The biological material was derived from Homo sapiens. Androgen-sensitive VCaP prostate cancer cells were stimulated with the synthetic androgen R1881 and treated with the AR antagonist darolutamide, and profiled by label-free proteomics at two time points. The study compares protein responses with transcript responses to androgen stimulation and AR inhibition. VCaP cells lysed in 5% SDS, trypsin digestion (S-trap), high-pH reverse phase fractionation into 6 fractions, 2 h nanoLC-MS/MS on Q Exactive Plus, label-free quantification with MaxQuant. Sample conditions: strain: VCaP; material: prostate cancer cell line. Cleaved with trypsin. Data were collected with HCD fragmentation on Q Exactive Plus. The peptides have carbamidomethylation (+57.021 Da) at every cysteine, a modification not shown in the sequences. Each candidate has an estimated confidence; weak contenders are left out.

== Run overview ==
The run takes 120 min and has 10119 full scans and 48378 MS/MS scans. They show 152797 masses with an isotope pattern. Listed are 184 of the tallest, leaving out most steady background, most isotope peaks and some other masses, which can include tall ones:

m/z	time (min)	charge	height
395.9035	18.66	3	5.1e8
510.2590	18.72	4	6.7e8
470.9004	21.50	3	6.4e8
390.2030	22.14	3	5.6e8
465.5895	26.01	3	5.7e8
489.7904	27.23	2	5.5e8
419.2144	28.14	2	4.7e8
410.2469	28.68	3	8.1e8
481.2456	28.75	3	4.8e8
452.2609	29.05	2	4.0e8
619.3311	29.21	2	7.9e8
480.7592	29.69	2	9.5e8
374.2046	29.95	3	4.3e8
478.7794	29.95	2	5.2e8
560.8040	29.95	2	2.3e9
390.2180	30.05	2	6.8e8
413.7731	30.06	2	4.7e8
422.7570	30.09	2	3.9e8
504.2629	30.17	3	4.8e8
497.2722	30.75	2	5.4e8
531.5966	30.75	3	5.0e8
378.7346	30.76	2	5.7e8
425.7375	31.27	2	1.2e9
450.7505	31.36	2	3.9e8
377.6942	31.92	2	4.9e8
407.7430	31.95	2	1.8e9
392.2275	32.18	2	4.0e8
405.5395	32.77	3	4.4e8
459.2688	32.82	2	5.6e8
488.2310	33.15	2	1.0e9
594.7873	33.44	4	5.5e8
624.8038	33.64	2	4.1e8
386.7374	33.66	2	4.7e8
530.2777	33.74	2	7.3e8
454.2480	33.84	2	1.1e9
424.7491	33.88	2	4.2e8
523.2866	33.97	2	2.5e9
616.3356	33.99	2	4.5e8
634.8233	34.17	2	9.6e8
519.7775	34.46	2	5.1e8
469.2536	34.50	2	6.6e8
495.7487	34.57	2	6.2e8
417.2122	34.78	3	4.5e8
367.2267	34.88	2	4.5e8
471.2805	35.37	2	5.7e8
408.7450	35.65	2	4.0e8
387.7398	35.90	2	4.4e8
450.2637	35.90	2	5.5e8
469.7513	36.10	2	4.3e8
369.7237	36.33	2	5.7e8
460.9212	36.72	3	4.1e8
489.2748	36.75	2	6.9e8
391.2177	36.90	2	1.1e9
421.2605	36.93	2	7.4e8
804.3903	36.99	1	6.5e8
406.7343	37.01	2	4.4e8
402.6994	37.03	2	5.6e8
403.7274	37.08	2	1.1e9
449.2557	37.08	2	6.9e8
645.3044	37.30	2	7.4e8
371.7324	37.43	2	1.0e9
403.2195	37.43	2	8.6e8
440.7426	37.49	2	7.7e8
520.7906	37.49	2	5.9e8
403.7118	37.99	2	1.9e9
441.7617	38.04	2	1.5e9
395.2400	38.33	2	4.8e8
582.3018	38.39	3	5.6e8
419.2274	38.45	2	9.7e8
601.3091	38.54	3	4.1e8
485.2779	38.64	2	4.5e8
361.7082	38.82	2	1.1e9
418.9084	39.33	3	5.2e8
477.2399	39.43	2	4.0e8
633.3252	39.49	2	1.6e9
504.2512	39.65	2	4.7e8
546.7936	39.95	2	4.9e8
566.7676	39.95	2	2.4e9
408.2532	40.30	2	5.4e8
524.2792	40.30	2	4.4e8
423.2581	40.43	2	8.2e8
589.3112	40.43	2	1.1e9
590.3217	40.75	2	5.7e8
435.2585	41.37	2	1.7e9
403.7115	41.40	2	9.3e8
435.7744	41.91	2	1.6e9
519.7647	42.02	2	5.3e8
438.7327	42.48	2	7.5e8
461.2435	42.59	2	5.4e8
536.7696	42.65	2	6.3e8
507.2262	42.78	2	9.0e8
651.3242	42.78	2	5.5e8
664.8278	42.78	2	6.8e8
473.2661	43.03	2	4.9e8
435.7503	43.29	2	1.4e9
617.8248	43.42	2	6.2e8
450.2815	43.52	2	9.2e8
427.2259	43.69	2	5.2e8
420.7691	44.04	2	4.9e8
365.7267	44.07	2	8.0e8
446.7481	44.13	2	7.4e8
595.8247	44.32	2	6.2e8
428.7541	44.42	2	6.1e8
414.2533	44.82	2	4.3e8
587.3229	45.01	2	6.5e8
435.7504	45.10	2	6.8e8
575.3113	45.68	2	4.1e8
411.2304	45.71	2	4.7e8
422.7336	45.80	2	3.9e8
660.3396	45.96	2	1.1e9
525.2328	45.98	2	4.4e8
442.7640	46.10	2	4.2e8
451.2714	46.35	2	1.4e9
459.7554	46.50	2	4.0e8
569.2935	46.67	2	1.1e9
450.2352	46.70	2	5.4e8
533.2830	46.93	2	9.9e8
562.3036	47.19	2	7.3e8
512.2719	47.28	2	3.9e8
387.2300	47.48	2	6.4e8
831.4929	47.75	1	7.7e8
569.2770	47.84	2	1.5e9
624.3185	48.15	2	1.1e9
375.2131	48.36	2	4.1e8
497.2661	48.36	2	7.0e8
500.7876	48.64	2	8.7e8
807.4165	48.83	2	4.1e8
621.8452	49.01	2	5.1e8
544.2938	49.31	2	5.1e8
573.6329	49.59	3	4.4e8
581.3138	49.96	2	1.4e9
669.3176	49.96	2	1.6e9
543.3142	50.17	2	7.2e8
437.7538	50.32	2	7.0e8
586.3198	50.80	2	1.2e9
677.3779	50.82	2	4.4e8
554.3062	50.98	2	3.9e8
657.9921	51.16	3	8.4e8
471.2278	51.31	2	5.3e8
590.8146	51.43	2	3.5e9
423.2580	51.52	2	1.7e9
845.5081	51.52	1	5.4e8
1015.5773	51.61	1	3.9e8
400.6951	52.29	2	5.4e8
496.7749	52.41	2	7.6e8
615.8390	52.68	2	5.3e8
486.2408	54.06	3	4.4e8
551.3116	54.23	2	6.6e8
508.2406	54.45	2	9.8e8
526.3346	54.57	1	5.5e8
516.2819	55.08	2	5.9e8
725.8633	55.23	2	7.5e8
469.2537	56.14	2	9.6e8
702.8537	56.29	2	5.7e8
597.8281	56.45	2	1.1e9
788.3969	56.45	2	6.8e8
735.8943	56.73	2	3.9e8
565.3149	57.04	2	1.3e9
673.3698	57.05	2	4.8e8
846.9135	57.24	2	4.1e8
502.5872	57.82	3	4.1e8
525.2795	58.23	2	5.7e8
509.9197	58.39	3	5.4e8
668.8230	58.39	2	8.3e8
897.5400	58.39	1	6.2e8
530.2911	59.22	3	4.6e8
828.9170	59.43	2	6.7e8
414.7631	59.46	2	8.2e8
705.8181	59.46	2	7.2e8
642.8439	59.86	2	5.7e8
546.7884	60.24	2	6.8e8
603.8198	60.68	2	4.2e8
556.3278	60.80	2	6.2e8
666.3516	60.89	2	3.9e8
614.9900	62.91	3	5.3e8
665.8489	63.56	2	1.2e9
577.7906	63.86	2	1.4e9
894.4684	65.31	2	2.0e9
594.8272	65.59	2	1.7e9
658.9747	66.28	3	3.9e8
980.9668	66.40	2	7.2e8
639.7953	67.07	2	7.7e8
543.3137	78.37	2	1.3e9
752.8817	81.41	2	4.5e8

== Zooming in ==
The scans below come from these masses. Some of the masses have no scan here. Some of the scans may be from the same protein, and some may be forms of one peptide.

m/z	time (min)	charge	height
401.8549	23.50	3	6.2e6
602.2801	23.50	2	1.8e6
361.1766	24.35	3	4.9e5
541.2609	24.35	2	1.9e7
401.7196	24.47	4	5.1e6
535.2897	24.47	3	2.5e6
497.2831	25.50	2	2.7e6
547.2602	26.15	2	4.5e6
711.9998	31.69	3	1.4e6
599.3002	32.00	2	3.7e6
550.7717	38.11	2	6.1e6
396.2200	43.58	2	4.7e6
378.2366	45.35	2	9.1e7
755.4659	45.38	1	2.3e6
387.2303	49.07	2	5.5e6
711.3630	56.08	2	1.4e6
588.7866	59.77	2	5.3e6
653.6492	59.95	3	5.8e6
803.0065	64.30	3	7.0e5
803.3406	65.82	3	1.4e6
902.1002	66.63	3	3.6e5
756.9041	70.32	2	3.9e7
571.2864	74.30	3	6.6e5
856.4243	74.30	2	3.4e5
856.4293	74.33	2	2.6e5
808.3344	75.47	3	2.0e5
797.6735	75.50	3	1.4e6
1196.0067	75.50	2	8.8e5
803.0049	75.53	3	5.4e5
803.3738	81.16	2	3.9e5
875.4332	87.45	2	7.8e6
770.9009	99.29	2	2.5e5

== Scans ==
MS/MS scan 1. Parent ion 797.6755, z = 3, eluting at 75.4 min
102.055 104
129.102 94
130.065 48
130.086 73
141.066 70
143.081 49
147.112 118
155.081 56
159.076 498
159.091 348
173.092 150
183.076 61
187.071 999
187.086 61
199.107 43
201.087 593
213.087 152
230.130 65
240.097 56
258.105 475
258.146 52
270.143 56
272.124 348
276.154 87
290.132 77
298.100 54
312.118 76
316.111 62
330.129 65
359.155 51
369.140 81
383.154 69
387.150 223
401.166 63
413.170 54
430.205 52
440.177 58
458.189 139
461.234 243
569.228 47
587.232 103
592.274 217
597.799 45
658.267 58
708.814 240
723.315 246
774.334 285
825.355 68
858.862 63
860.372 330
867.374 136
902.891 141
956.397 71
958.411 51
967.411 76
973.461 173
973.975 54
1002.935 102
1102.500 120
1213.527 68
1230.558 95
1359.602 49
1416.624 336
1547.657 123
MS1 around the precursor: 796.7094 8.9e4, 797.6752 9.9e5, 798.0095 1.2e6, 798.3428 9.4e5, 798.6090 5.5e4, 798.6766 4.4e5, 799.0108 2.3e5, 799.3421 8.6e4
Interpreted peaks:
147.112	y1 +K
276.154	y2 +E
461.234	y4 +GQ
592.274	y5 +M
723.315	y6 +M
860.372	y7 +H
973.461	y8 +L
1102.500	y9 +E
1230.558	y10 +Q
1359.602	y11 +E
1416.624	y12 +G
708.814	y12²⁺
1547.657	y13 +M
774.334	y13²⁺
867.374	y14²⁺ +W
902.891	y15²⁺ +A
967.411	y16²⁺ +E
1002.935	y17²⁺ +A
187.071	b2 +DA
258.105	b3 +A
387.150	b4 +E
458.189	b5 +A
587.232	b6 +E
658.267	b7 +A
129.102	y1-H2O
130.086	y1-NH3
258.146	y2-H2O
1213.527	y10-NH3
858.862	y14-NH3²⁺
958.411	y16-H2O²⁺
240.097	b3-H2O
369.140	b4-H2O
440.177	b5-H2O
159.076	a2
359.155	a4
143.081	AA internal
173.092	AE-CO internal
183.076	AE-H2O internal
201.087	AE internal
272.124	AAE internal
312.118	EAE-H2O internal
330.129	EAE internal
401.166	AEAE internal
102.055	Imm-E
159.091	Imm-W
Best candidate: DAAEAEAWMGEQELHMMGQEK (confident)
Protein: Spectrin beta chain, non-erythrocytic 2 (SPTBN2, O15020)

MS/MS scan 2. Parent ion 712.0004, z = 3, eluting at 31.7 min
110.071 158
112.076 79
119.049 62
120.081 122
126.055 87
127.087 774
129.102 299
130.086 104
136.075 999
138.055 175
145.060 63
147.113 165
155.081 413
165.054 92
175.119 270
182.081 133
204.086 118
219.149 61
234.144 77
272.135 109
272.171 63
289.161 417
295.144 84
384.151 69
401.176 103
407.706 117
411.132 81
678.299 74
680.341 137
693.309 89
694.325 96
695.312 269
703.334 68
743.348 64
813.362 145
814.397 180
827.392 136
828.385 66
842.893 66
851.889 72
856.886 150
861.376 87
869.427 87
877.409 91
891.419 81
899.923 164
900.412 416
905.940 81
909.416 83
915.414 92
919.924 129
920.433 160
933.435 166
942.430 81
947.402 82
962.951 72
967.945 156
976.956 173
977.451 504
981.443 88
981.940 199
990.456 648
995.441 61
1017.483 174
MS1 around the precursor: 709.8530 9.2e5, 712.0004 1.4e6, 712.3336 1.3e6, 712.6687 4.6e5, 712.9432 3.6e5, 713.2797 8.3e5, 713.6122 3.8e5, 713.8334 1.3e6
Interpreted peaks: no ion series assigned
Best candidate: unassigned

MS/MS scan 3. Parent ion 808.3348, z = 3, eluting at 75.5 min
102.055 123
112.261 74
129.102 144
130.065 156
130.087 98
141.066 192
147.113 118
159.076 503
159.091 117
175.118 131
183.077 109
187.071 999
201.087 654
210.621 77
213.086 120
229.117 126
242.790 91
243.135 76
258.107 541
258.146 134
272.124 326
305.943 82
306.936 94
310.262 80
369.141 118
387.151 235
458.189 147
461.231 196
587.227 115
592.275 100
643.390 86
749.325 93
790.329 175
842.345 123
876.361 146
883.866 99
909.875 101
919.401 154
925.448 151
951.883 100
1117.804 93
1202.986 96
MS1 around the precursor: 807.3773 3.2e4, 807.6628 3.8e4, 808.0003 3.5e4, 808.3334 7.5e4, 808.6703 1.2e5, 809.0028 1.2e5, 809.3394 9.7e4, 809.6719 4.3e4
Against scan 1, this peptide measures about 31.98 Da heavier. Shared peaks include scan 1's b2, b3, b4, b5, b6, y1, y4 and y5. Moved by the same mass, divided by the ion's charge: that scan's y13²⁺ to 790.329.
Interpreted peaks:
147.113	y1 +K
461.231	y4 +GQE
592.275	y5 +M
876.361	y7 +HM[Oxidation]
790.329	y13²⁺
187.071	b2 +DA
258.107	b3 +A
387.151	b4 +E
458.189	b5 +A
587.227	b6 +E
129.102	y1-H2O
130.087	y1-NH3
258.146	y2-H2O
925.448	y8-CH4SO
909.875	y15-H2O²⁺
369.141	b4-H2O
159.076	a2
183.077	AE-H2O internal
201.087	AE internal
243.135	EL internal
272.124	AAE internal
102.055	Imm-E
159.091	Imm-W
Best candidate: DAAEAEAWM[Oxidation]GEQELHM[Oxidation]MGQEK (probable); else DAAEAEAWM[Oxidation]GEQELHMM[Oxidation]GQEK (unlikely)
Protein: Spectrin beta chain, non-erythrocytic 2 (SPTBN2, O15020)

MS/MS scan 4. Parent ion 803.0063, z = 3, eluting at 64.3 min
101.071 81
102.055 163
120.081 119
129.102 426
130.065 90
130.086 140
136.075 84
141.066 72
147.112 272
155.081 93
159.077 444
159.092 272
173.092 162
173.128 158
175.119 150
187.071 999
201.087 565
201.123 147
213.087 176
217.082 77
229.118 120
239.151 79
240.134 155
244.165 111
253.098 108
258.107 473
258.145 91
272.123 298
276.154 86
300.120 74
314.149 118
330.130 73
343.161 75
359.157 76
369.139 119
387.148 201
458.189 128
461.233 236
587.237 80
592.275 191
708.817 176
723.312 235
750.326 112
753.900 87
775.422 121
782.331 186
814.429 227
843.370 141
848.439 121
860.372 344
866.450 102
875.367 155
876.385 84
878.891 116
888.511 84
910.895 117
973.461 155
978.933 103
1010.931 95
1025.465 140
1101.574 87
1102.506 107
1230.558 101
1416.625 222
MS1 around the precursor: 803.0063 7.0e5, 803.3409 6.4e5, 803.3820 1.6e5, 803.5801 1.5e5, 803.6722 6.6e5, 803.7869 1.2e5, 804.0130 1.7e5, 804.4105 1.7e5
Compared with scan 3, this peptide measures about 15.99 Da lighter. The peaks in common include that scan's b2, b3, b4, b5, b6, y1, y4 and y5. Shifted by that mass, divided by the ion's charge: scan 3's y7 to 860.372, y13²⁺ to 782.331.
Interpreted peaks:
147.112	y1 +K
276.154	y2 +E
461.233	y4 +GQ
592.275	y5 +M
723.312	y6 +M
860.372	y7 +H
973.461	y8 +L
1102.506	y9 +E
1230.558	y10 +Q
1416.625	y12 +GE
708.817	y12²⁺
782.331	y13²⁺ +M[Oxidation]
875.367	y14²⁺ +W
910.895	y15²⁺ +A
1010.931	y17²⁺ +AE
187.071	b2 +DA
258.107	b3 +A
387.148	b4 +E
458.189	b5 +A
587.237	b6 +E
129.102	y1-H2O
130.086	y1-NH3
258.145	y2-H2O
843.370	y14-CH4SO²⁺
878.891	y15-CH4SO²⁺
978.933	y17-CH4SO²⁺
369.139	b4-H2O
159.077	a2
359.157	a4
173.092	AE-CO internal
201.087	AE internal
272.123	AAE internal
330.130	EAE internal
343.161	AAEA internal
101.071	Imm-Q
102.055	Imm-E
159.092	Imm-W
Best candidate: DAAEAEAWM[Oxidation]GEQELHMMGQEK (confident)
Protein: Spectrin beta chain, non-erythrocytic 2 (SPTBN2, O15020)

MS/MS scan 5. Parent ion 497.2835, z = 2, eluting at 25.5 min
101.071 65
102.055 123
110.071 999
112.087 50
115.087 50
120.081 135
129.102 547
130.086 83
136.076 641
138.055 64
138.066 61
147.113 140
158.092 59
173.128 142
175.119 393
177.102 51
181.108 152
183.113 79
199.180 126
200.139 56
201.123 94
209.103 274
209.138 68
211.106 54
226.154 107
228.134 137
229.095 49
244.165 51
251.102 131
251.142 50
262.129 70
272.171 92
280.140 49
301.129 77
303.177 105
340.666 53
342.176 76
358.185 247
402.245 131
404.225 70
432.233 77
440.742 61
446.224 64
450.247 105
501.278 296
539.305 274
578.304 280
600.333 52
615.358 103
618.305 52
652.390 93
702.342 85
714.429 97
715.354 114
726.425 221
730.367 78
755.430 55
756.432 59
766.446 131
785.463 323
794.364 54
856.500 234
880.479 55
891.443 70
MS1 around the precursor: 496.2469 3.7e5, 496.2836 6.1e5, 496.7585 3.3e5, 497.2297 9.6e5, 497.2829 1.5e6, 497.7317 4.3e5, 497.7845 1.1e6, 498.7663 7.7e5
Interpreted peaks:
175.119	y1 +R
615.358	y6
714.429	y7 +V
785.463	y8 +A
856.500	y9 +A
209.103	b2 +HA
280.140	b3 +A
450.247	b5 +VA
158.092	y1-NH3
262.129	b3-H2O
432.233	b5-H2O
181.108	a2
101.071	Imm-Q
110.071	Imm-H
112.087	Imm-R-NH3
Best candidate: HAAVALGQAR (probable)
Protein: Histone-lysine N-methyltransferase 2B (KMT2B, Q9UMN6)
Another precursor seems to contribute: LNNLHVQR (2+, m/z 497.28): b2 228.134, y2 303.177, b3 342.176, y3 402.245, y4 539.305, y5 652.390, y7 880.479

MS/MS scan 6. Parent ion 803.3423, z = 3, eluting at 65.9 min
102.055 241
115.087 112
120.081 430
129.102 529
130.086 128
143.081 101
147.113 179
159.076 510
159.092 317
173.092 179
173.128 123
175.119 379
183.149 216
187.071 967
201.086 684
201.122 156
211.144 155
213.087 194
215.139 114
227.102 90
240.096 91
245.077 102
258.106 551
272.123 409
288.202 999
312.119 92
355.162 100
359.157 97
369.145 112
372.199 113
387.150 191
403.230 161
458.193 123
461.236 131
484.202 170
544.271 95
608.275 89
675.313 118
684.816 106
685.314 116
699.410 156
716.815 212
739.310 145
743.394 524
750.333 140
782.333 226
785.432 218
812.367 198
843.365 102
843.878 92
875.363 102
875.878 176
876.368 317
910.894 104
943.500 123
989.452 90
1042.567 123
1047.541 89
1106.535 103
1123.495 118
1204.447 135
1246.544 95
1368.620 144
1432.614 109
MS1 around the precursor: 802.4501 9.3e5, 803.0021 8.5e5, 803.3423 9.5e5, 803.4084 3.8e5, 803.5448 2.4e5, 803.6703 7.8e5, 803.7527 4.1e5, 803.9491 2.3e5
Interpreted peaks:
147.113	y1 +K
461.236	y4 +GQE
608.275	y5 +M[Oxidation]
739.310	y6 +M
876.368	y7 +H
989.452	y8 +L
1246.544	y10 +QE
1432.614	y12 +GE
716.815	y12²⁺
782.333	y13²⁺ +M
875.363	y14²⁺ +W
910.894	y15²⁺ +A
187.071	b2 +DA
258.106	b3 +A
387.150	b4 +E
458.193	b5 +A
129.102	y1-H2O
130.086	y1-NH3
544.271	y5-CH4SO
675.313	y6-CH4SO
812.367	y7-CH4SO
1368.620	y12-CH4SO
684.816	y12-CH4SO²⁺
750.333	y13-CH4SO²⁺
240.096	b3-H2O
369.145	b4-H2O
159.076	a2
359.157	a4
272.123	AAE internal
102.055	Imm-E
159.092	Imm-W
685.314	y12-CH4SO²⁺ M+1
Best candidate: DAAEAEAWMGEQELHMM[Oxidation]GQEK isolated at M+1 (probable); else DAAEAEAWMGEQELHM[Oxidation]MGQEK isolated at M+1 (unlikely)
Protein: Spectrin beta chain, non-erythrocytic 2 (SPTBN2, O15020)

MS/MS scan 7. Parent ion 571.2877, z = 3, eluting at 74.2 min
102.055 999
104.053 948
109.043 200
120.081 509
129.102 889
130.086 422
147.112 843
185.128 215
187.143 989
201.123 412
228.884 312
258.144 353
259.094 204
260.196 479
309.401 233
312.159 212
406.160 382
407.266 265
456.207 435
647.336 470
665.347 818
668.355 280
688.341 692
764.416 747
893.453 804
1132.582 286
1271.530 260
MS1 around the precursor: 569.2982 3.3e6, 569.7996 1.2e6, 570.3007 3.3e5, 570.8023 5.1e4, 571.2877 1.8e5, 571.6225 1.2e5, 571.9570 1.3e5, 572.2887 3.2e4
Interpreted peaks:
147.112	y1 +K
260.196	y2 +L
407.266	y3 +F
665.347	y5 +EE
764.416	y6 +V
893.453	y7 +E
688.341	b6
129.102	y1-H2O
130.086	y1-NH3
647.336	y5-H2O
187.143	a2
258.144	KE internal
406.160	EEF internal
102.055	Imm-E
104.053	Imm-M
120.081	Imm-F
Best candidate: TLKEDTMEVEEFLK (confident)
Protein: Tyrosine-protein kinase ABL1 (ABL1, P00519) (or a close relative)

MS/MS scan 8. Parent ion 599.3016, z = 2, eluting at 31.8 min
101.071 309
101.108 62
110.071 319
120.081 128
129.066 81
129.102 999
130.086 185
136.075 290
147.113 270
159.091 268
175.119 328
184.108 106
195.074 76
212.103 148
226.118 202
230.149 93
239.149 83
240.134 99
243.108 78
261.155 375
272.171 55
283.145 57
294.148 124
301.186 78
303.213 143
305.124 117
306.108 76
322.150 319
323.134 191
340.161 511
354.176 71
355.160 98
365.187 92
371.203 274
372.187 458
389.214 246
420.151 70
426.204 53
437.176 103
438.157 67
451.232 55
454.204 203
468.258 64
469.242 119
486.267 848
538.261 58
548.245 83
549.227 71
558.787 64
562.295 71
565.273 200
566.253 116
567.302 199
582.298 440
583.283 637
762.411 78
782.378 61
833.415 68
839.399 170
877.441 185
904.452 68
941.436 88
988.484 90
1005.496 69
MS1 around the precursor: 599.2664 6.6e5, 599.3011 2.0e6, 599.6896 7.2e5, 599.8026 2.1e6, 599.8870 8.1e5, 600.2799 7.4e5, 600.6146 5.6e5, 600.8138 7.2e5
Interpreted peaks:
147.113	y1 +K
294.148	y2 +M[Oxidation]
365.187	y3 +A
941.436	y8
372.187	b3 +KQN[Deamidated]
833.415	b7
904.452	b8 +A
129.102	y1-H2O
130.086	y1-NH3
230.149	y2-CH4SO
301.186	y3-CH4SO
762.411	y7-CH4SO
877.441	y8-CH4SO
1005.496	y9-CH4SO
239.149	b2-H2O
240.134	b2-NH3
354.176	b3-H2O
355.160	b3-NH3
101.108	a1
567.302	prec-CH4SO²⁺
101.071	Imm-Q
120.081	Imm-F
Best candidate: KQN[Deamidated]NFSLAM[Oxidation]K (likely); else KQNN[Deamidated]FSLAM[Oxidation]K (unlikely)
Protein: DNA-dependent protein kinase catalytic subunit (PRKDC, P78527)

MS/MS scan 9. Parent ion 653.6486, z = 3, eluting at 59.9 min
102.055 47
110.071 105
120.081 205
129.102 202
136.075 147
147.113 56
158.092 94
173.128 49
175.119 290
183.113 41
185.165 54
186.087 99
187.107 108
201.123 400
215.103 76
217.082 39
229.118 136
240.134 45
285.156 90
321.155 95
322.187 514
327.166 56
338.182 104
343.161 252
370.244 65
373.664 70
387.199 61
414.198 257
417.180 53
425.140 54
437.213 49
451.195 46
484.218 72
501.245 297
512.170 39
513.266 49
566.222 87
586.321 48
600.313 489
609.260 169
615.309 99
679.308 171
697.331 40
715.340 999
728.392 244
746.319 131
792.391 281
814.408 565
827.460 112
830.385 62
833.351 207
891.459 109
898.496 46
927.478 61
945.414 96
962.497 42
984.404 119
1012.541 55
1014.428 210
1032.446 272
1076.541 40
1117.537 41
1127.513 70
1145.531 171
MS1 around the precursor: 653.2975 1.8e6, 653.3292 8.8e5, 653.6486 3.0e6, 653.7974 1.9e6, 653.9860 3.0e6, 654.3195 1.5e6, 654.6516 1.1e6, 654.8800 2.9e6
Interpreted peaks:
175.119	y1 +R
338.182	y2 +Y
501.245	y3 +Y
600.313	y4 +V
715.340	y5 +D
814.408	y6 +V
370.244	b4
586.321	b6 +SE
830.385	b8 +ED
945.414	b9 +D
1032.446	b10 +S
1145.531	b11 +L
158.092	y1-NH3
321.155	y2-NH3
484.218	y3-NH3
697.331	y5-H2O
183.113	b2-NH3
240.134	b3-NH3
120.081	b3-H2O²⁺
1014.428	b10-H2O
1127.513	b11-H2O
1117.537	a11
173.128	LS-CO internal
187.107	VD-CO internal
201.123	LS internal
215.103	VD internal
217.082	SE internal
102.055	Imm-E
136.075	Imm-Y
Best candidate: KAGLSEEDDSLVDVYYR (confident)
Protein: Protein RRP5 homolog (PDCD11, Q14690)
Another precursor seems to contribute: DINAVLIDM[Oxidation]ER (2+, m/z 652.83): b2 229.118, b3 343.161, b4 414.198, y3 451.195, b5 513.266, y4 566.222, y5 679.308, y6 792.391, y7 891.459, y8 962.497, y9 1076.541

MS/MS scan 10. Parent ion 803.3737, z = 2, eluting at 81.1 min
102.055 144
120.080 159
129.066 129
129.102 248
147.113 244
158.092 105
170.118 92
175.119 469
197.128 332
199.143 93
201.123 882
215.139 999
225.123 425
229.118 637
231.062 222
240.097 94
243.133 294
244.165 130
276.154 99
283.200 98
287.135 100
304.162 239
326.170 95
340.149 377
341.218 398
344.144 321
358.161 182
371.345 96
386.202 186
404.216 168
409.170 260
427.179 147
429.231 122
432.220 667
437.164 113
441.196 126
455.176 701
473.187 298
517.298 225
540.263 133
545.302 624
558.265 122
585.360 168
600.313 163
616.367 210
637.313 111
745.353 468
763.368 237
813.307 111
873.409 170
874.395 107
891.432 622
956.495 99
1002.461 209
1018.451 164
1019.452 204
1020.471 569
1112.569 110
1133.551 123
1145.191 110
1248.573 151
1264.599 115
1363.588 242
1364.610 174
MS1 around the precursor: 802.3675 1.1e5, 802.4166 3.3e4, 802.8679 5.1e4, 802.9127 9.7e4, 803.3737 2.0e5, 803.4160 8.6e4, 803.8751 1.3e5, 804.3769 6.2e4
Interpreted peaks:
175.119	y1 +R
304.162	y2 +E
432.220	y3 +Q
545.302	y4 +I
763.368	y5 +W[Dioxidation]
891.432	y6 +Q
1020.471	y7 +E
1133.551	y8 +L
1248.573	y9 +D
243.133	b2 +EL
358.161	b3 +D
473.187	b4 +D
158.092	y1-NH3
287.135	y2-NH3
745.353	y5-H2O
873.409	y6-H2O
874.395	y6-NH3
1002.461	y7-H2O
225.123	b2-H2O
340.149	b3-H2O
455.176	b4-H2O
102.055	a1
215.139	a2
201.123	LD-CO internal
229.118	LD internal
231.062	DD internal
344.144	LDD internal
Best candidate: ELDDLEQW[Dioxidation]IQER (probable)
Protein: Spectrin beta chain, non-erythrocytic 2 (SPTBN2, O15020)

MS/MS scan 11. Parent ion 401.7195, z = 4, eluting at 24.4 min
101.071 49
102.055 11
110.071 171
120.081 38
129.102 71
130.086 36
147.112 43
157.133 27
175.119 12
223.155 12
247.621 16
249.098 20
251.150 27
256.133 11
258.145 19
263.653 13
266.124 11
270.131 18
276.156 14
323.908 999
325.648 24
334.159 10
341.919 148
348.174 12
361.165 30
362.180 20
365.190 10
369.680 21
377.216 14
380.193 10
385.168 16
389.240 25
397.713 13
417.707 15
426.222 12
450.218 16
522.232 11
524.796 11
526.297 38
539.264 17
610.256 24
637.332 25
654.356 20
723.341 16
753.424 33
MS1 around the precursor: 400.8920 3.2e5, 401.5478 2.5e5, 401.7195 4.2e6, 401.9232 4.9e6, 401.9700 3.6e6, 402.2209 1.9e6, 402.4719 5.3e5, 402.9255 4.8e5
Interpreted peaks:
147.112	y1 +K
276.156	y2 +E
389.240	y3 +L
526.297	y4 +H
263.653	y4²⁺
654.356	y5 +Q
753.424	y6 +V
377.216	y6²⁺
270.131	b5²⁺
334.159	b6²⁺ +Q
369.680	b7²⁺ +A
426.222	b8²⁺ +I
129.102	y1-H2O
130.086	y1-NH3
258.145	y2-H2O
637.332	y5-NH3
524.796	y9-NH3²⁺
385.168	b4-NH3
522.232	b5-NH3
325.648	b6-NH3²⁺
361.165	b7-NH3²⁺
417.707	b8-NH3²⁺
362.180	HLE-H2O internal
380.193	HLE internal
101.071	Imm-Q
102.055	Imm-E
110.071	Imm-H
Best candidate: KGSEHQAIVQHLEK (confident)
Protein: Protein RRP5 homolog (PDCD11, Q14690)

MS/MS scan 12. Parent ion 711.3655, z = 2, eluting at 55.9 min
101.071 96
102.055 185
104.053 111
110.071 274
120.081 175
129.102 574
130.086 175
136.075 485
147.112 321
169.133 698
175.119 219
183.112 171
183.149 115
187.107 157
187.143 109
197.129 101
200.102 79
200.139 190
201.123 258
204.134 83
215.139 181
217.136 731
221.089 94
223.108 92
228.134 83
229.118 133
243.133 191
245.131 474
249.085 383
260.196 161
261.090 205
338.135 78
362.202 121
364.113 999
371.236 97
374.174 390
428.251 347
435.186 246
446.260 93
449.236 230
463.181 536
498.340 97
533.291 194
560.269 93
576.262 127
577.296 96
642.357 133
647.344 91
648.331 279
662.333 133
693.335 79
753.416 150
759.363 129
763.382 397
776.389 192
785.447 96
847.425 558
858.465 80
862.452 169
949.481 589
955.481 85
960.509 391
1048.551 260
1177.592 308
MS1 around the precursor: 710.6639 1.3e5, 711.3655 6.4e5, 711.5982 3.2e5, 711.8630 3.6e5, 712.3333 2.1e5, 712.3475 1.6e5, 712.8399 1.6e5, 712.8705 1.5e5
Interpreted peaks:
147.112	y1 +K
260.196	y2 +I
446.260	y4 +GE
533.291	y5 +S
662.333	y6 +E
763.382	y7 +T
862.452	y8 +V
949.481	y9 +S
1048.551	y10 +V
1177.592	y11 +E
245.131	b2 +LM
374.174	b3 +E
560.269	b5 +VS
129.102	y1-H2O
130.086	y1-NH3
428.251	y4-H2O
217.136	a2
102.055	Imm-E
104.053	Imm-M
Best candidate: LMEVSVTESGEIK (confident)
Protein: Lysine-specific demethylase 3B (KDM3B, Q7LBC6)

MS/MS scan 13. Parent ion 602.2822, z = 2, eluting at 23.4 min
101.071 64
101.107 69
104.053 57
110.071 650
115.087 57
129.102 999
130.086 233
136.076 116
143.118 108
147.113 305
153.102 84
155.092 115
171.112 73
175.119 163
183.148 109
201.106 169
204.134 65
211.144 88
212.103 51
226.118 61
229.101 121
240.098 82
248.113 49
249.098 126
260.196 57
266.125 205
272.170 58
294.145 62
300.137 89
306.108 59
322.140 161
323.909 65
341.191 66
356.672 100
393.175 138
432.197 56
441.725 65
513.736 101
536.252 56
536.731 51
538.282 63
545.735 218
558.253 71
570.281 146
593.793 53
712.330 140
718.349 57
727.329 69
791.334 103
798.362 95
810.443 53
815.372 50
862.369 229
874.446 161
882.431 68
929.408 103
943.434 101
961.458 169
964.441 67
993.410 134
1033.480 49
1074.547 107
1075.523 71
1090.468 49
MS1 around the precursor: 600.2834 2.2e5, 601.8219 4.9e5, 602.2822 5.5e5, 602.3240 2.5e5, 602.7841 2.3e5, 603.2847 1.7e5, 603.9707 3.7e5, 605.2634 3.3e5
Interpreted peaks:
147.113	y1 +K
204.134	y2 +G
341.191	y3 +H
791.334	y7
862.369	y8 +A
993.410	y9 +M
1090.468	y10 +P
545.735	y10²⁺
211.144	b2 +LP
129.102	y1-H2O
130.086	y1-NH3
300.137	y5-H2O²⁺
929.408	y9-CH4SO
513.736	y10-CH4SO²⁺
536.731	y10-H2O²⁺
183.148	a2
570.281	prec-CH4SO²⁺
101.107	Imm-K
104.053	Imm-M
110.071	Imm-H
Best candidate: LPMASSM[Oxidation]EHGK (probable)
Protein: Spectrin beta chain, non-erythrocytic 2 (SPTBN2, O15020)

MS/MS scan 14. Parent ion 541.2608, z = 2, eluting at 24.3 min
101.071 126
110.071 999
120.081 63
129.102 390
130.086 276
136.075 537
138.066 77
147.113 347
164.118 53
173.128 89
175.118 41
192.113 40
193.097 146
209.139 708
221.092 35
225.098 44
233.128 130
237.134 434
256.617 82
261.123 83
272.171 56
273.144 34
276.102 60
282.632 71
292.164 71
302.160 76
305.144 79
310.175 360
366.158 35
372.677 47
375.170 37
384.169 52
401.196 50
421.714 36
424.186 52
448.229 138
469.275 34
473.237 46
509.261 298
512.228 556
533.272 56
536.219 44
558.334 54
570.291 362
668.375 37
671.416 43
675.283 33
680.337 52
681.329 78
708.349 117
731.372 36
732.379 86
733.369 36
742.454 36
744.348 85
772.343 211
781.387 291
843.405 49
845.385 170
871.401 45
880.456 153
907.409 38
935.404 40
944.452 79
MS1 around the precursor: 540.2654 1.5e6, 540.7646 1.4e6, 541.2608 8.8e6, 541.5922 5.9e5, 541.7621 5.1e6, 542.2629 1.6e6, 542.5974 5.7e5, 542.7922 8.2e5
Interpreted peaks:
147.113	y1 +K
310.175	y2 +Y
473.237	y3 +Y
570.291	y4 +P
845.385	y6 +M[Oxidation]Q
944.452	y7 +V
237.134	b2 +HV
384.169	b3 +M[Oxidation]
512.228	b4 +Q
256.617	b4²⁺
305.144	b5²⁺ +P
772.343	b6 +Y
935.404	b7 +Y
129.102	y1-H2O
130.086	y1-NH3
292.164	y2-H2O
681.329	y5-NH3
781.387	y6-CH4SO
880.456	y7-CH4SO
366.158	b3-H2O
448.229	b4-CH4SO
708.349	b6-CH4SO
209.139	a2
744.348	a6
907.409	a7
509.261	prec-CH4SO²⁺
233.128	PY-CO internal
261.123	PY internal
276.102	M[Oxidation]Q internal
375.170	VM[Oxidation]Q internal
424.186	PYY internal
536.219	M[Oxidation]QPY internal
101.071	Imm-Q
110.071	Imm-H
136.075	Imm-Y
Best candidate: HVM[Oxidation]QPYYK (confident)
Protein: DNA-dependent protein kinase catalytic subunit (PRKDC, P78527)

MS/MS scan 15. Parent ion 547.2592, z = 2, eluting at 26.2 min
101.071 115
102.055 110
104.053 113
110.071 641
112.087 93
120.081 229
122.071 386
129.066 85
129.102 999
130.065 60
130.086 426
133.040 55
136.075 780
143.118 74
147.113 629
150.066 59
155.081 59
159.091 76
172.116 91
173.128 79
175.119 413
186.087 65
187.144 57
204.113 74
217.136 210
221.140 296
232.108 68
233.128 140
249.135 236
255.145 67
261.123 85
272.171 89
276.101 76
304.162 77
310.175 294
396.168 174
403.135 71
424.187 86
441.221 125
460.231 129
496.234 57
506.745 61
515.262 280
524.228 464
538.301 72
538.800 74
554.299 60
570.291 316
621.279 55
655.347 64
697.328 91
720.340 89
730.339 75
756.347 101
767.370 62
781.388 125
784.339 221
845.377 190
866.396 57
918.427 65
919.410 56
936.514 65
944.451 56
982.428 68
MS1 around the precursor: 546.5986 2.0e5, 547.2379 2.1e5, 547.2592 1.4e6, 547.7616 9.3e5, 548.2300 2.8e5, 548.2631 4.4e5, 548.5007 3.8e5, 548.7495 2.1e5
Against scan 14, this peptide measures about 12.00 Da heavier. Recurring here: that scan's y1, y2 and y4. Shifted by that mass: scan 14's b3 to 396.168, b4 to 524.228, b6 to 784.339.
Interpreted peaks:
147.113	y1 +K
310.175	y2 +Y
570.291	y4 +PY
396.168	b3 +[Formyl]-HVM
524.228	b4 +Q
621.279	b5 +P
784.339	b6 +Y
129.102	y1-H2O
130.086	y1-NH3
496.234	a4
756.347	a6
424.187	PYY internal
101.071	Imm-Q
104.053	Imm-M
110.071	Imm-H
136.075	Imm-Y
Best candidate: [Formyl]-HVMQPYYK (likely)
Protein: DNA-dependent protein kinase catalytic subunit (PRKDC, P78527), if the peptide is right

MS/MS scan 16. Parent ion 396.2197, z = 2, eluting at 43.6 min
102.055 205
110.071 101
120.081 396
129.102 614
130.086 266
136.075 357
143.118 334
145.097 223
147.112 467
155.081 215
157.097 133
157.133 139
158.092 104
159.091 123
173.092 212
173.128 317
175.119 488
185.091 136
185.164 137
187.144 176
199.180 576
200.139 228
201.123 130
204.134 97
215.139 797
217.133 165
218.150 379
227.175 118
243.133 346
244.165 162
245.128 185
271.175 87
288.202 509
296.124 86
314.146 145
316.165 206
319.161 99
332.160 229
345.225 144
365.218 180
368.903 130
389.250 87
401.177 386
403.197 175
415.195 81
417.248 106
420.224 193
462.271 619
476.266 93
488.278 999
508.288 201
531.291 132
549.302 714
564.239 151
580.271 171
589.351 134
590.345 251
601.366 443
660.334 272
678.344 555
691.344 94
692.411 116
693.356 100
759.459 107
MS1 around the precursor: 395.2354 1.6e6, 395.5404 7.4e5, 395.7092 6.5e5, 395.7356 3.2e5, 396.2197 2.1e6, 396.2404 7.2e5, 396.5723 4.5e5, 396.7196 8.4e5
Interpreted peaks:
147.112	y1 +K
218.150	y2 +A
365.218	y3 +F
462.271	y4 +P
549.302	y5 +S
678.344	y6 +E
243.133	b2 +IE
129.102	y1-H2O
130.086	y1-NH3
200.139	y2-H2O
201.123	y2-NH3
531.291	y5-H2O
660.334	y6-H2O
215.139	a2
316.165	PFA internal
332.160	SPF internal
403.197	SPFA internal
102.055	Imm-E
120.081	Imm-F
Best candidate: IESPFAK (confident)
Protein: Zinc finger protein 830 (ZNF830, Q96NB3)

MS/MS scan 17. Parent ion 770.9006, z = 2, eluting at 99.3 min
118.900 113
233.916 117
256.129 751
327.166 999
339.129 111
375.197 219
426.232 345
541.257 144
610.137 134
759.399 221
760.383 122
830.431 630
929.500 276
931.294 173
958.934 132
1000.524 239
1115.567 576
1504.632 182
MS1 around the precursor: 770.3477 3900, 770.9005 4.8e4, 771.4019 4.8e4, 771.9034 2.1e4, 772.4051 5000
Interpreted peaks:
375.197	y3 +AER
759.399	y7
830.431	y8 +A
929.500	y9 +V
1000.524	y10 +A
1115.567	y11 +D
256.129	b2 +[Formyl]-VQ
327.166	b3 +A
426.232	b4 +V
541.257	b5 +D
Best candidate: [Formyl]-VQAVDAVAAELAAER (probable)
Protein: Spectrin beta chain, non-erythrocytic 2 (SPTBN2, O15020)

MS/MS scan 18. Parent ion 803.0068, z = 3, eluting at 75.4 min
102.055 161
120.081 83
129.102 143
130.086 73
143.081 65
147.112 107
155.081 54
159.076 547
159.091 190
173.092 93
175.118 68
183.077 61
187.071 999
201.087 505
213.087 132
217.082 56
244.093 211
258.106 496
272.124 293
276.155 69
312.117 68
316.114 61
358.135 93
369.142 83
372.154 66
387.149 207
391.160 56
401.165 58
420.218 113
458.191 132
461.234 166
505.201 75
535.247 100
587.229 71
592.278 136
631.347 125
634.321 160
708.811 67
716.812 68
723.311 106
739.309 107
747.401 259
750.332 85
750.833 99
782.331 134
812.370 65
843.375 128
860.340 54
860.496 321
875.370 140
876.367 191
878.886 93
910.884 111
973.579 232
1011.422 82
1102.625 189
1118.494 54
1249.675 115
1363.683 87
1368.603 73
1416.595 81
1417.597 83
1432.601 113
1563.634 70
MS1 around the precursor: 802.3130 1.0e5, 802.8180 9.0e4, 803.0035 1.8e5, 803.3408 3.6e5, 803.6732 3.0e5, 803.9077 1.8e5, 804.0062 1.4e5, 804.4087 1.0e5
Same precursor as scan 4, but 11 min later. A modification may sit on another residue here, which would move the fragments between the two sites. Shared peaks include scan 4's b6, y1, y2, y4, y5, y13²⁺, y14²⁺ and y15²⁺.
Interpreted peaks:
147.112	y1 +K
276.155	y2 +E
461.234	y4 +GQ
592.278	y5 +M
739.309	y6 +M[Oxidation]
876.367	y7 +H
1118.494	y9 +EL
716.812	y12²⁺ +GEQ
782.331	y13²⁺ +M
875.370	y14²⁺ +W
910.884	y15²⁺ +A
187.071	b2 +DA
258.106	b3 +A
387.149	b4 +E
458.191	b5 +A
587.229	b6 +E
129.102	y1-H2O
130.086	y1-NH3
812.370	y7-CH4SO
750.332	y13-CH4SO²⁺
843.375	y14-CH4SO²⁺
878.886	y15-CH4SO²⁺
369.142	b4-H2O
159.076	a2
143.081	AA internal
173.092	AE-CO internal
183.077	AE-H2O internal
201.087	AE internal
272.124	AAE internal
401.165	AEAE internal
102.055	Imm-E
159.091	Imm-W
750.833	y13-CH4SO²⁺ M+1
Best candidate: DAAEAEAWMGEQELHM[Oxidation]MGQEK (probable); else DAAEAEAWMGEQELHMM[Oxidation]GQEK (unlikely)
Protein: Spectrin beta chain, non-erythrocytic 2 (SPTBN2, O15020)
Another precursor seems to contribute: NENFEIIIVDTSGR (2+, m/z 803.91): y1 175.118, b2 244.093, b3 358.135, y4 420.218, b4 505.201, y5 535.247, y7 747.401, y11 1249.675

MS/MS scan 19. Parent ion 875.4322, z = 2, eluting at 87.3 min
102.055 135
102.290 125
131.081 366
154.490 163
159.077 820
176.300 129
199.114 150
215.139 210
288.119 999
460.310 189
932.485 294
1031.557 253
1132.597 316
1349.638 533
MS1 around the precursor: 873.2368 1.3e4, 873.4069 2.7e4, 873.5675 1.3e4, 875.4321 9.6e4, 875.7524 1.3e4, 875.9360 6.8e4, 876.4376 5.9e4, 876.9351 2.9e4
Interpreted peaks:
460.310	y4
932.485	y8
1031.557	y9 +V
1132.597	y10 +T
1349.638	y12 +GC
159.077	b2 +SA
288.119	b3 +E
131.081	a2
102.055	Imm-E
Best candidate: SAELGCTVDEVESLIK (probable)
Protein: Spectrin beta chain, non-erythrocytic 2 (SPTBN2, O15020)

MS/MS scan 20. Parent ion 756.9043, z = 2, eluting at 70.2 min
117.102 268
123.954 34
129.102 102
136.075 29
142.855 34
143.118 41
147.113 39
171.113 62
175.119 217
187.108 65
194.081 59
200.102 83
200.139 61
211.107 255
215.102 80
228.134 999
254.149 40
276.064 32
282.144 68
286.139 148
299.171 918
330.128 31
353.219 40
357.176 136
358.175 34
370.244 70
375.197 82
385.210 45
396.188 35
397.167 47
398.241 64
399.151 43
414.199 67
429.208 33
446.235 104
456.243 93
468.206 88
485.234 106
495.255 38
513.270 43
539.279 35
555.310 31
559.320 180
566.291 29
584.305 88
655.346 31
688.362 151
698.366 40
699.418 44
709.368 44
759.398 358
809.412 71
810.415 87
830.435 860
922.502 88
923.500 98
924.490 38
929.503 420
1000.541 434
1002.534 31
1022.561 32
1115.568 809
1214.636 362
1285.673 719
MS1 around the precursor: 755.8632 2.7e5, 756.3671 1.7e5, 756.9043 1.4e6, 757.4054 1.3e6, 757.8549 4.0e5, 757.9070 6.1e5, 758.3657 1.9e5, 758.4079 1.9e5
Against scan 17, the neutral mass is about 27.99 Da lighter. Recurring here: that scan's y3, y7, y8, y9, y10 and y11. Moved by the same mass: that scan's b2 to 228.134, b3 to 299.171, b4 to 398.241, b5 to 513.270.
Interpreted peaks:
175.119	y1 +R
375.197	y3 +AE
446.235	y4 +A
559.320	y5 +L
688.362	y6 +E
759.398	y7 +A
830.435	y8 +A
929.503	y9 +V
1000.541	y10 +A
1115.568	y11 +D
1214.636	y12 +V
1285.673	y13 +A
228.134	b2 +VQ
299.171	b3 +A
398.241	b4 +V
513.270	b5 +D
584.305	b6 +A
358.175	y3-NH3
429.208	y4-NH3
698.366	y14-H2O²⁺
211.107	b2-NH3
282.144	b3-NH3
495.255	b5-H2O
566.291	b6-H2O
200.139	a2
370.244	a4
143.118	AV-CO internal
171.113	AV internal
187.108	VD-CO internal
200.102	QA internal
215.102	VD internal
286.139	AVD internal
357.176	AVDA internal
385.210	VDAV internal
414.199	QAVD internal
Best candidate: VQAVDAVAAELAAER (confident)
Protein: Spectrin beta chain, non-erythrocytic 2 (SPTBN2, O15020)

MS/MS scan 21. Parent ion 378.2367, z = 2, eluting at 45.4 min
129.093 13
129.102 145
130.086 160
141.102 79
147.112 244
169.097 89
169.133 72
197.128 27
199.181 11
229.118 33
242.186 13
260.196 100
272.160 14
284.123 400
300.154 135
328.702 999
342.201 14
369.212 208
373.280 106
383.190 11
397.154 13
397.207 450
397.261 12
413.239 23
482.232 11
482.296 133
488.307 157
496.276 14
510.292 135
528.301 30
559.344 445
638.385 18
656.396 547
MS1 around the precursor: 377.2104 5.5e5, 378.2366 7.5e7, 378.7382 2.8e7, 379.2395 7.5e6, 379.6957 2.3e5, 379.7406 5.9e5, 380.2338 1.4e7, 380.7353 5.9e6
Interpreted peaks:
147.112	y1 +K
260.196	y2 +L
373.280	y3 +L
488.307	y4 +D
559.344	y5 +A
656.396	y6 +P
328.702	y6²⁺
197.128	b2 +VP
383.190	b4 +AD
496.276	b5 +L
129.102	y1-H2O
130.086	y1-NH3
242.186	y2-H2O
638.385	y6-H2O
169.133	a2
141.102	PA-CO internal
169.097	PA internal
229.118	DL internal
284.123	PAD internal
300.154	ADL internal
342.201	DLL internal
397.207	PADL internal
413.239	ADLL internal
510.292	PADLL internal
Best candidate: VPADLLK (confident)
Protein: DNA-dependent protein kinase catalytic subunit (PRKDC, P78527) (or a close relative)

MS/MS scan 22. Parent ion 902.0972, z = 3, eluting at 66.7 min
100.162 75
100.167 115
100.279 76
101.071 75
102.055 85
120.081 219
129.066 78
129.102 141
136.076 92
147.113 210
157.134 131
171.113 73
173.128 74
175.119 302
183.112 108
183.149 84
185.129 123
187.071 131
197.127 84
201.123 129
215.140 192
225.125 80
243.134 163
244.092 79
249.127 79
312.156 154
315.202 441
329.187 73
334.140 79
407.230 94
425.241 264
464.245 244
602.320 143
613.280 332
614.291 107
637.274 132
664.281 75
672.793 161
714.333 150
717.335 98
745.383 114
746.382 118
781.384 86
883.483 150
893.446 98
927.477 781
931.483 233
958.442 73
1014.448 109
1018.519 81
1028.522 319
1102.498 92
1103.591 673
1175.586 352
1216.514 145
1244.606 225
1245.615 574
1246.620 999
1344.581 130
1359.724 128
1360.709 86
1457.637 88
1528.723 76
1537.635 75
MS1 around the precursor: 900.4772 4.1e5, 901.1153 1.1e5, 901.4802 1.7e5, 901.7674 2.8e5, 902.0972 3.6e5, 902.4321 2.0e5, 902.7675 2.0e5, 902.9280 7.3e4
Interpreted peaks:
147.113	y1 +K
315.202	y3 +PA
602.320	y6 +TAD
717.335	y7 +D
927.477	y9 +PL
464.245	y9²⁺
1028.522	y10 +T
1175.586	y11 +F
1246.620	y12 +A
1359.724	y13 +L
129.066	b2 +GA
1014.448	b10
1216.514	b12 +SN[Deamidated]
637.274	b13²⁺ +G
1344.581	b14 +A
672.793	b14²⁺
1457.637	b15 +L
129.102	y1-H2O
201.123	y2-NH3
893.446	y18-NH3²⁺
664.281	b14-NH3²⁺
101.071	a2
157.134	AL-CO internal
185.129	AL internal
187.071	GE internal
244.092	N[Deamidated]GA internal
613.280	PLDTAD internal
102.055	Imm-E
120.081	Imm-F
Best candidate: GAGEEEGRDISN[Deamidated]GALAFTPLDTADPAK isolated at M+1 (probable)
Protein: Tyrosine-protein kinase ABL1 (ABL1, P00519)

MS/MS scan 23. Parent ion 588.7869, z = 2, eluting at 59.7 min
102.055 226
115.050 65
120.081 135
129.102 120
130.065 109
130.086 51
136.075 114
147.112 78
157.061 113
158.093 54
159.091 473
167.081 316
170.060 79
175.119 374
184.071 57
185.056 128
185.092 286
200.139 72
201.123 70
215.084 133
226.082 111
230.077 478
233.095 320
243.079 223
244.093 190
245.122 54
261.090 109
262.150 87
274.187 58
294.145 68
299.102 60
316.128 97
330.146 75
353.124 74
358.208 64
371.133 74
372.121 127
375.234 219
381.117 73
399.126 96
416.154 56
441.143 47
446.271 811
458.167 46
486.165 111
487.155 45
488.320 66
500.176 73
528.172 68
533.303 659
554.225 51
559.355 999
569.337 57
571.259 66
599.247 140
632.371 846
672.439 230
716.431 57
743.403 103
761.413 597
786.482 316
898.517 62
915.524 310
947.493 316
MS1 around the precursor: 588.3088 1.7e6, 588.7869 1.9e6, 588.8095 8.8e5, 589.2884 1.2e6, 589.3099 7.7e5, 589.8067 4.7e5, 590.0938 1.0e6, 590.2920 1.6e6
Interpreted peaks:
175.119	y1 +R
262.150	y2 +S
375.234	y3 +L
446.271	y4 +A
533.303	y5 +S
632.371	y6 +V
761.413	y7 +E
947.493	y8 +W
230.077	b2 +NN[Deamidated]
416.154	b3 +W
158.093	y1-NH3
245.122	y2-NH3
358.208	y3-NH3
743.403	y7-H2O
399.126	b3-NH3
528.172	b4-NH3
201.123	LS internal
316.128	WE internal
102.055	Imm-E
159.091	Imm-W
Best candidate: NN[Deamidated]WEVSALSR (likely); else N[Deamidated]NWEVSALSR (unlikely)
Protein: DNA-dependent protein kinase catalytic subunit (PRKDC, P78527)

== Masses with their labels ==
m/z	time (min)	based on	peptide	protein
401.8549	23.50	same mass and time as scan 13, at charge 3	LPMASSM[Oxidation]EHGK	SPTBN2
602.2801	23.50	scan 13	LPMASSM[Oxidation]EHGK	SPTBN2
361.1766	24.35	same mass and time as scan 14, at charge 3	HVM[Oxidation]QPYYK	PRKDC
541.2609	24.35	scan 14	HVM[Oxidation]QPYYK	PRKDC
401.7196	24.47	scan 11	KGSEHQAIVQHLEK	PDCD11
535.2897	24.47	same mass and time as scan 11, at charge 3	KGSEHQAIVQHLEK	PDCD11
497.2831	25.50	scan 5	HAAVALGQAR	KMT2B
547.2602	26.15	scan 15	[Formyl]-HVMQPYYK (uncertain)	PRKDC, if the peptide is right
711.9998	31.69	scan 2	unknown	-
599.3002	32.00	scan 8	KQN[Deamidated]NFSLAM[Oxidation]K (site uncertain)	PRKDC
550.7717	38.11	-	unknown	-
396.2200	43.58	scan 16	IESPFAK	ZNF830
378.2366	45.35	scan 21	VPADLLK	PRKDC (or a close relative)
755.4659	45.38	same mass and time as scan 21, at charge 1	VPADLLK	PRKDC (or a close relative)
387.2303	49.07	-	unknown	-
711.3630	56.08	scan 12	LMEVSVTESGEIK	KDM3B
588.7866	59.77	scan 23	NN[Deamidated]WEVSALSR (site uncertain)	PRKDC
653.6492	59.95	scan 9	KAGLSEEDDSLVDVYYR	PDCD11
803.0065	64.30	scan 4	DAAEAEAWM[Oxidation]GEQELHMMGQEK	SPTBN2
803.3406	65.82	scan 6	DAAEAEAWMGEQELHMM[Oxidation]GQEK isolated at M+1 (site uncertain)	SPTBN2
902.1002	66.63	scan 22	GAGEEEGRDISN[Deamidated]GALAFTPLDTADPAK isolated at M+1	ABL1
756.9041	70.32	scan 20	VQAVDAVAAELAAER	SPTBN2
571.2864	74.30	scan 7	TLKEDTMEVEEFLK	ABL1 (or a close relative)
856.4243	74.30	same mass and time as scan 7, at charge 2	TLKEDTMEVEEFLK	ABL1 (or a close relative)
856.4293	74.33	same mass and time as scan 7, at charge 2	TLKEDTMEVEEFLK	ABL1 (or a close relative)
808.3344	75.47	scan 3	DAAEAEAWM[Oxidation]GEQELHM[Oxidation]MGQEK (site uncertain)	SPTBN2
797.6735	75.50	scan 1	DAAEAEAWMGEQELHMMGQEK	SPTBN2
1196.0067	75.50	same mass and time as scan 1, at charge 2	DAAEAEAWMGEQELHMMGQEK	SPTBN2
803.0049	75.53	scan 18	DAAEAEAWMGEQELHM[Oxidation]MGQEK (site uncertain)	SPTBN2
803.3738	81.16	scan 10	ELDDLEQW[Dioxidation]IQER	SPTBN2
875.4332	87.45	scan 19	SAELGCTVDEVESLIK	SPTBN2
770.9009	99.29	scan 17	[Formyl]-VQAVDAVAAELAAER	SPTBN2

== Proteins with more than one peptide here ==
- Scans 1, 3, 4, 6, 10, 13, 17, 18, 19 and 20: 5 peptides of Spectrin beta chain, non-erythrocytic 2 (SPTBN2, O15020). These scans cover residues 481-495, 1508-1518, 1596-1616, 1702-1713 and 2038-2053 of its 2390 residues.
- Scans 7 and 22: 2 peptides of Tyrosine-protein kinase ABL1 (ABL1, P00519). These scans cover residues 272-285 and 632-658 of its 1130 residues. 1 of the peptides could also come from a close relative.
- Scans 8, 14, 21 and 23: 4 peptides of DNA-dependent protein kinase catalytic subunit (PRKDC, P78527). These scans cover residues 783-790, 811-820, 3248-3257 and 3878-3884 of its 4128 residues. 1 of the peptides could also come from a close relative. Scan 15 may belong here too.
- Scans 9 and 11: 2 peptides of Protein RRP5 homolog (PDCD11, Q14690). These scans cover residues 924-937 and 1489-1505 of its 1871 residues.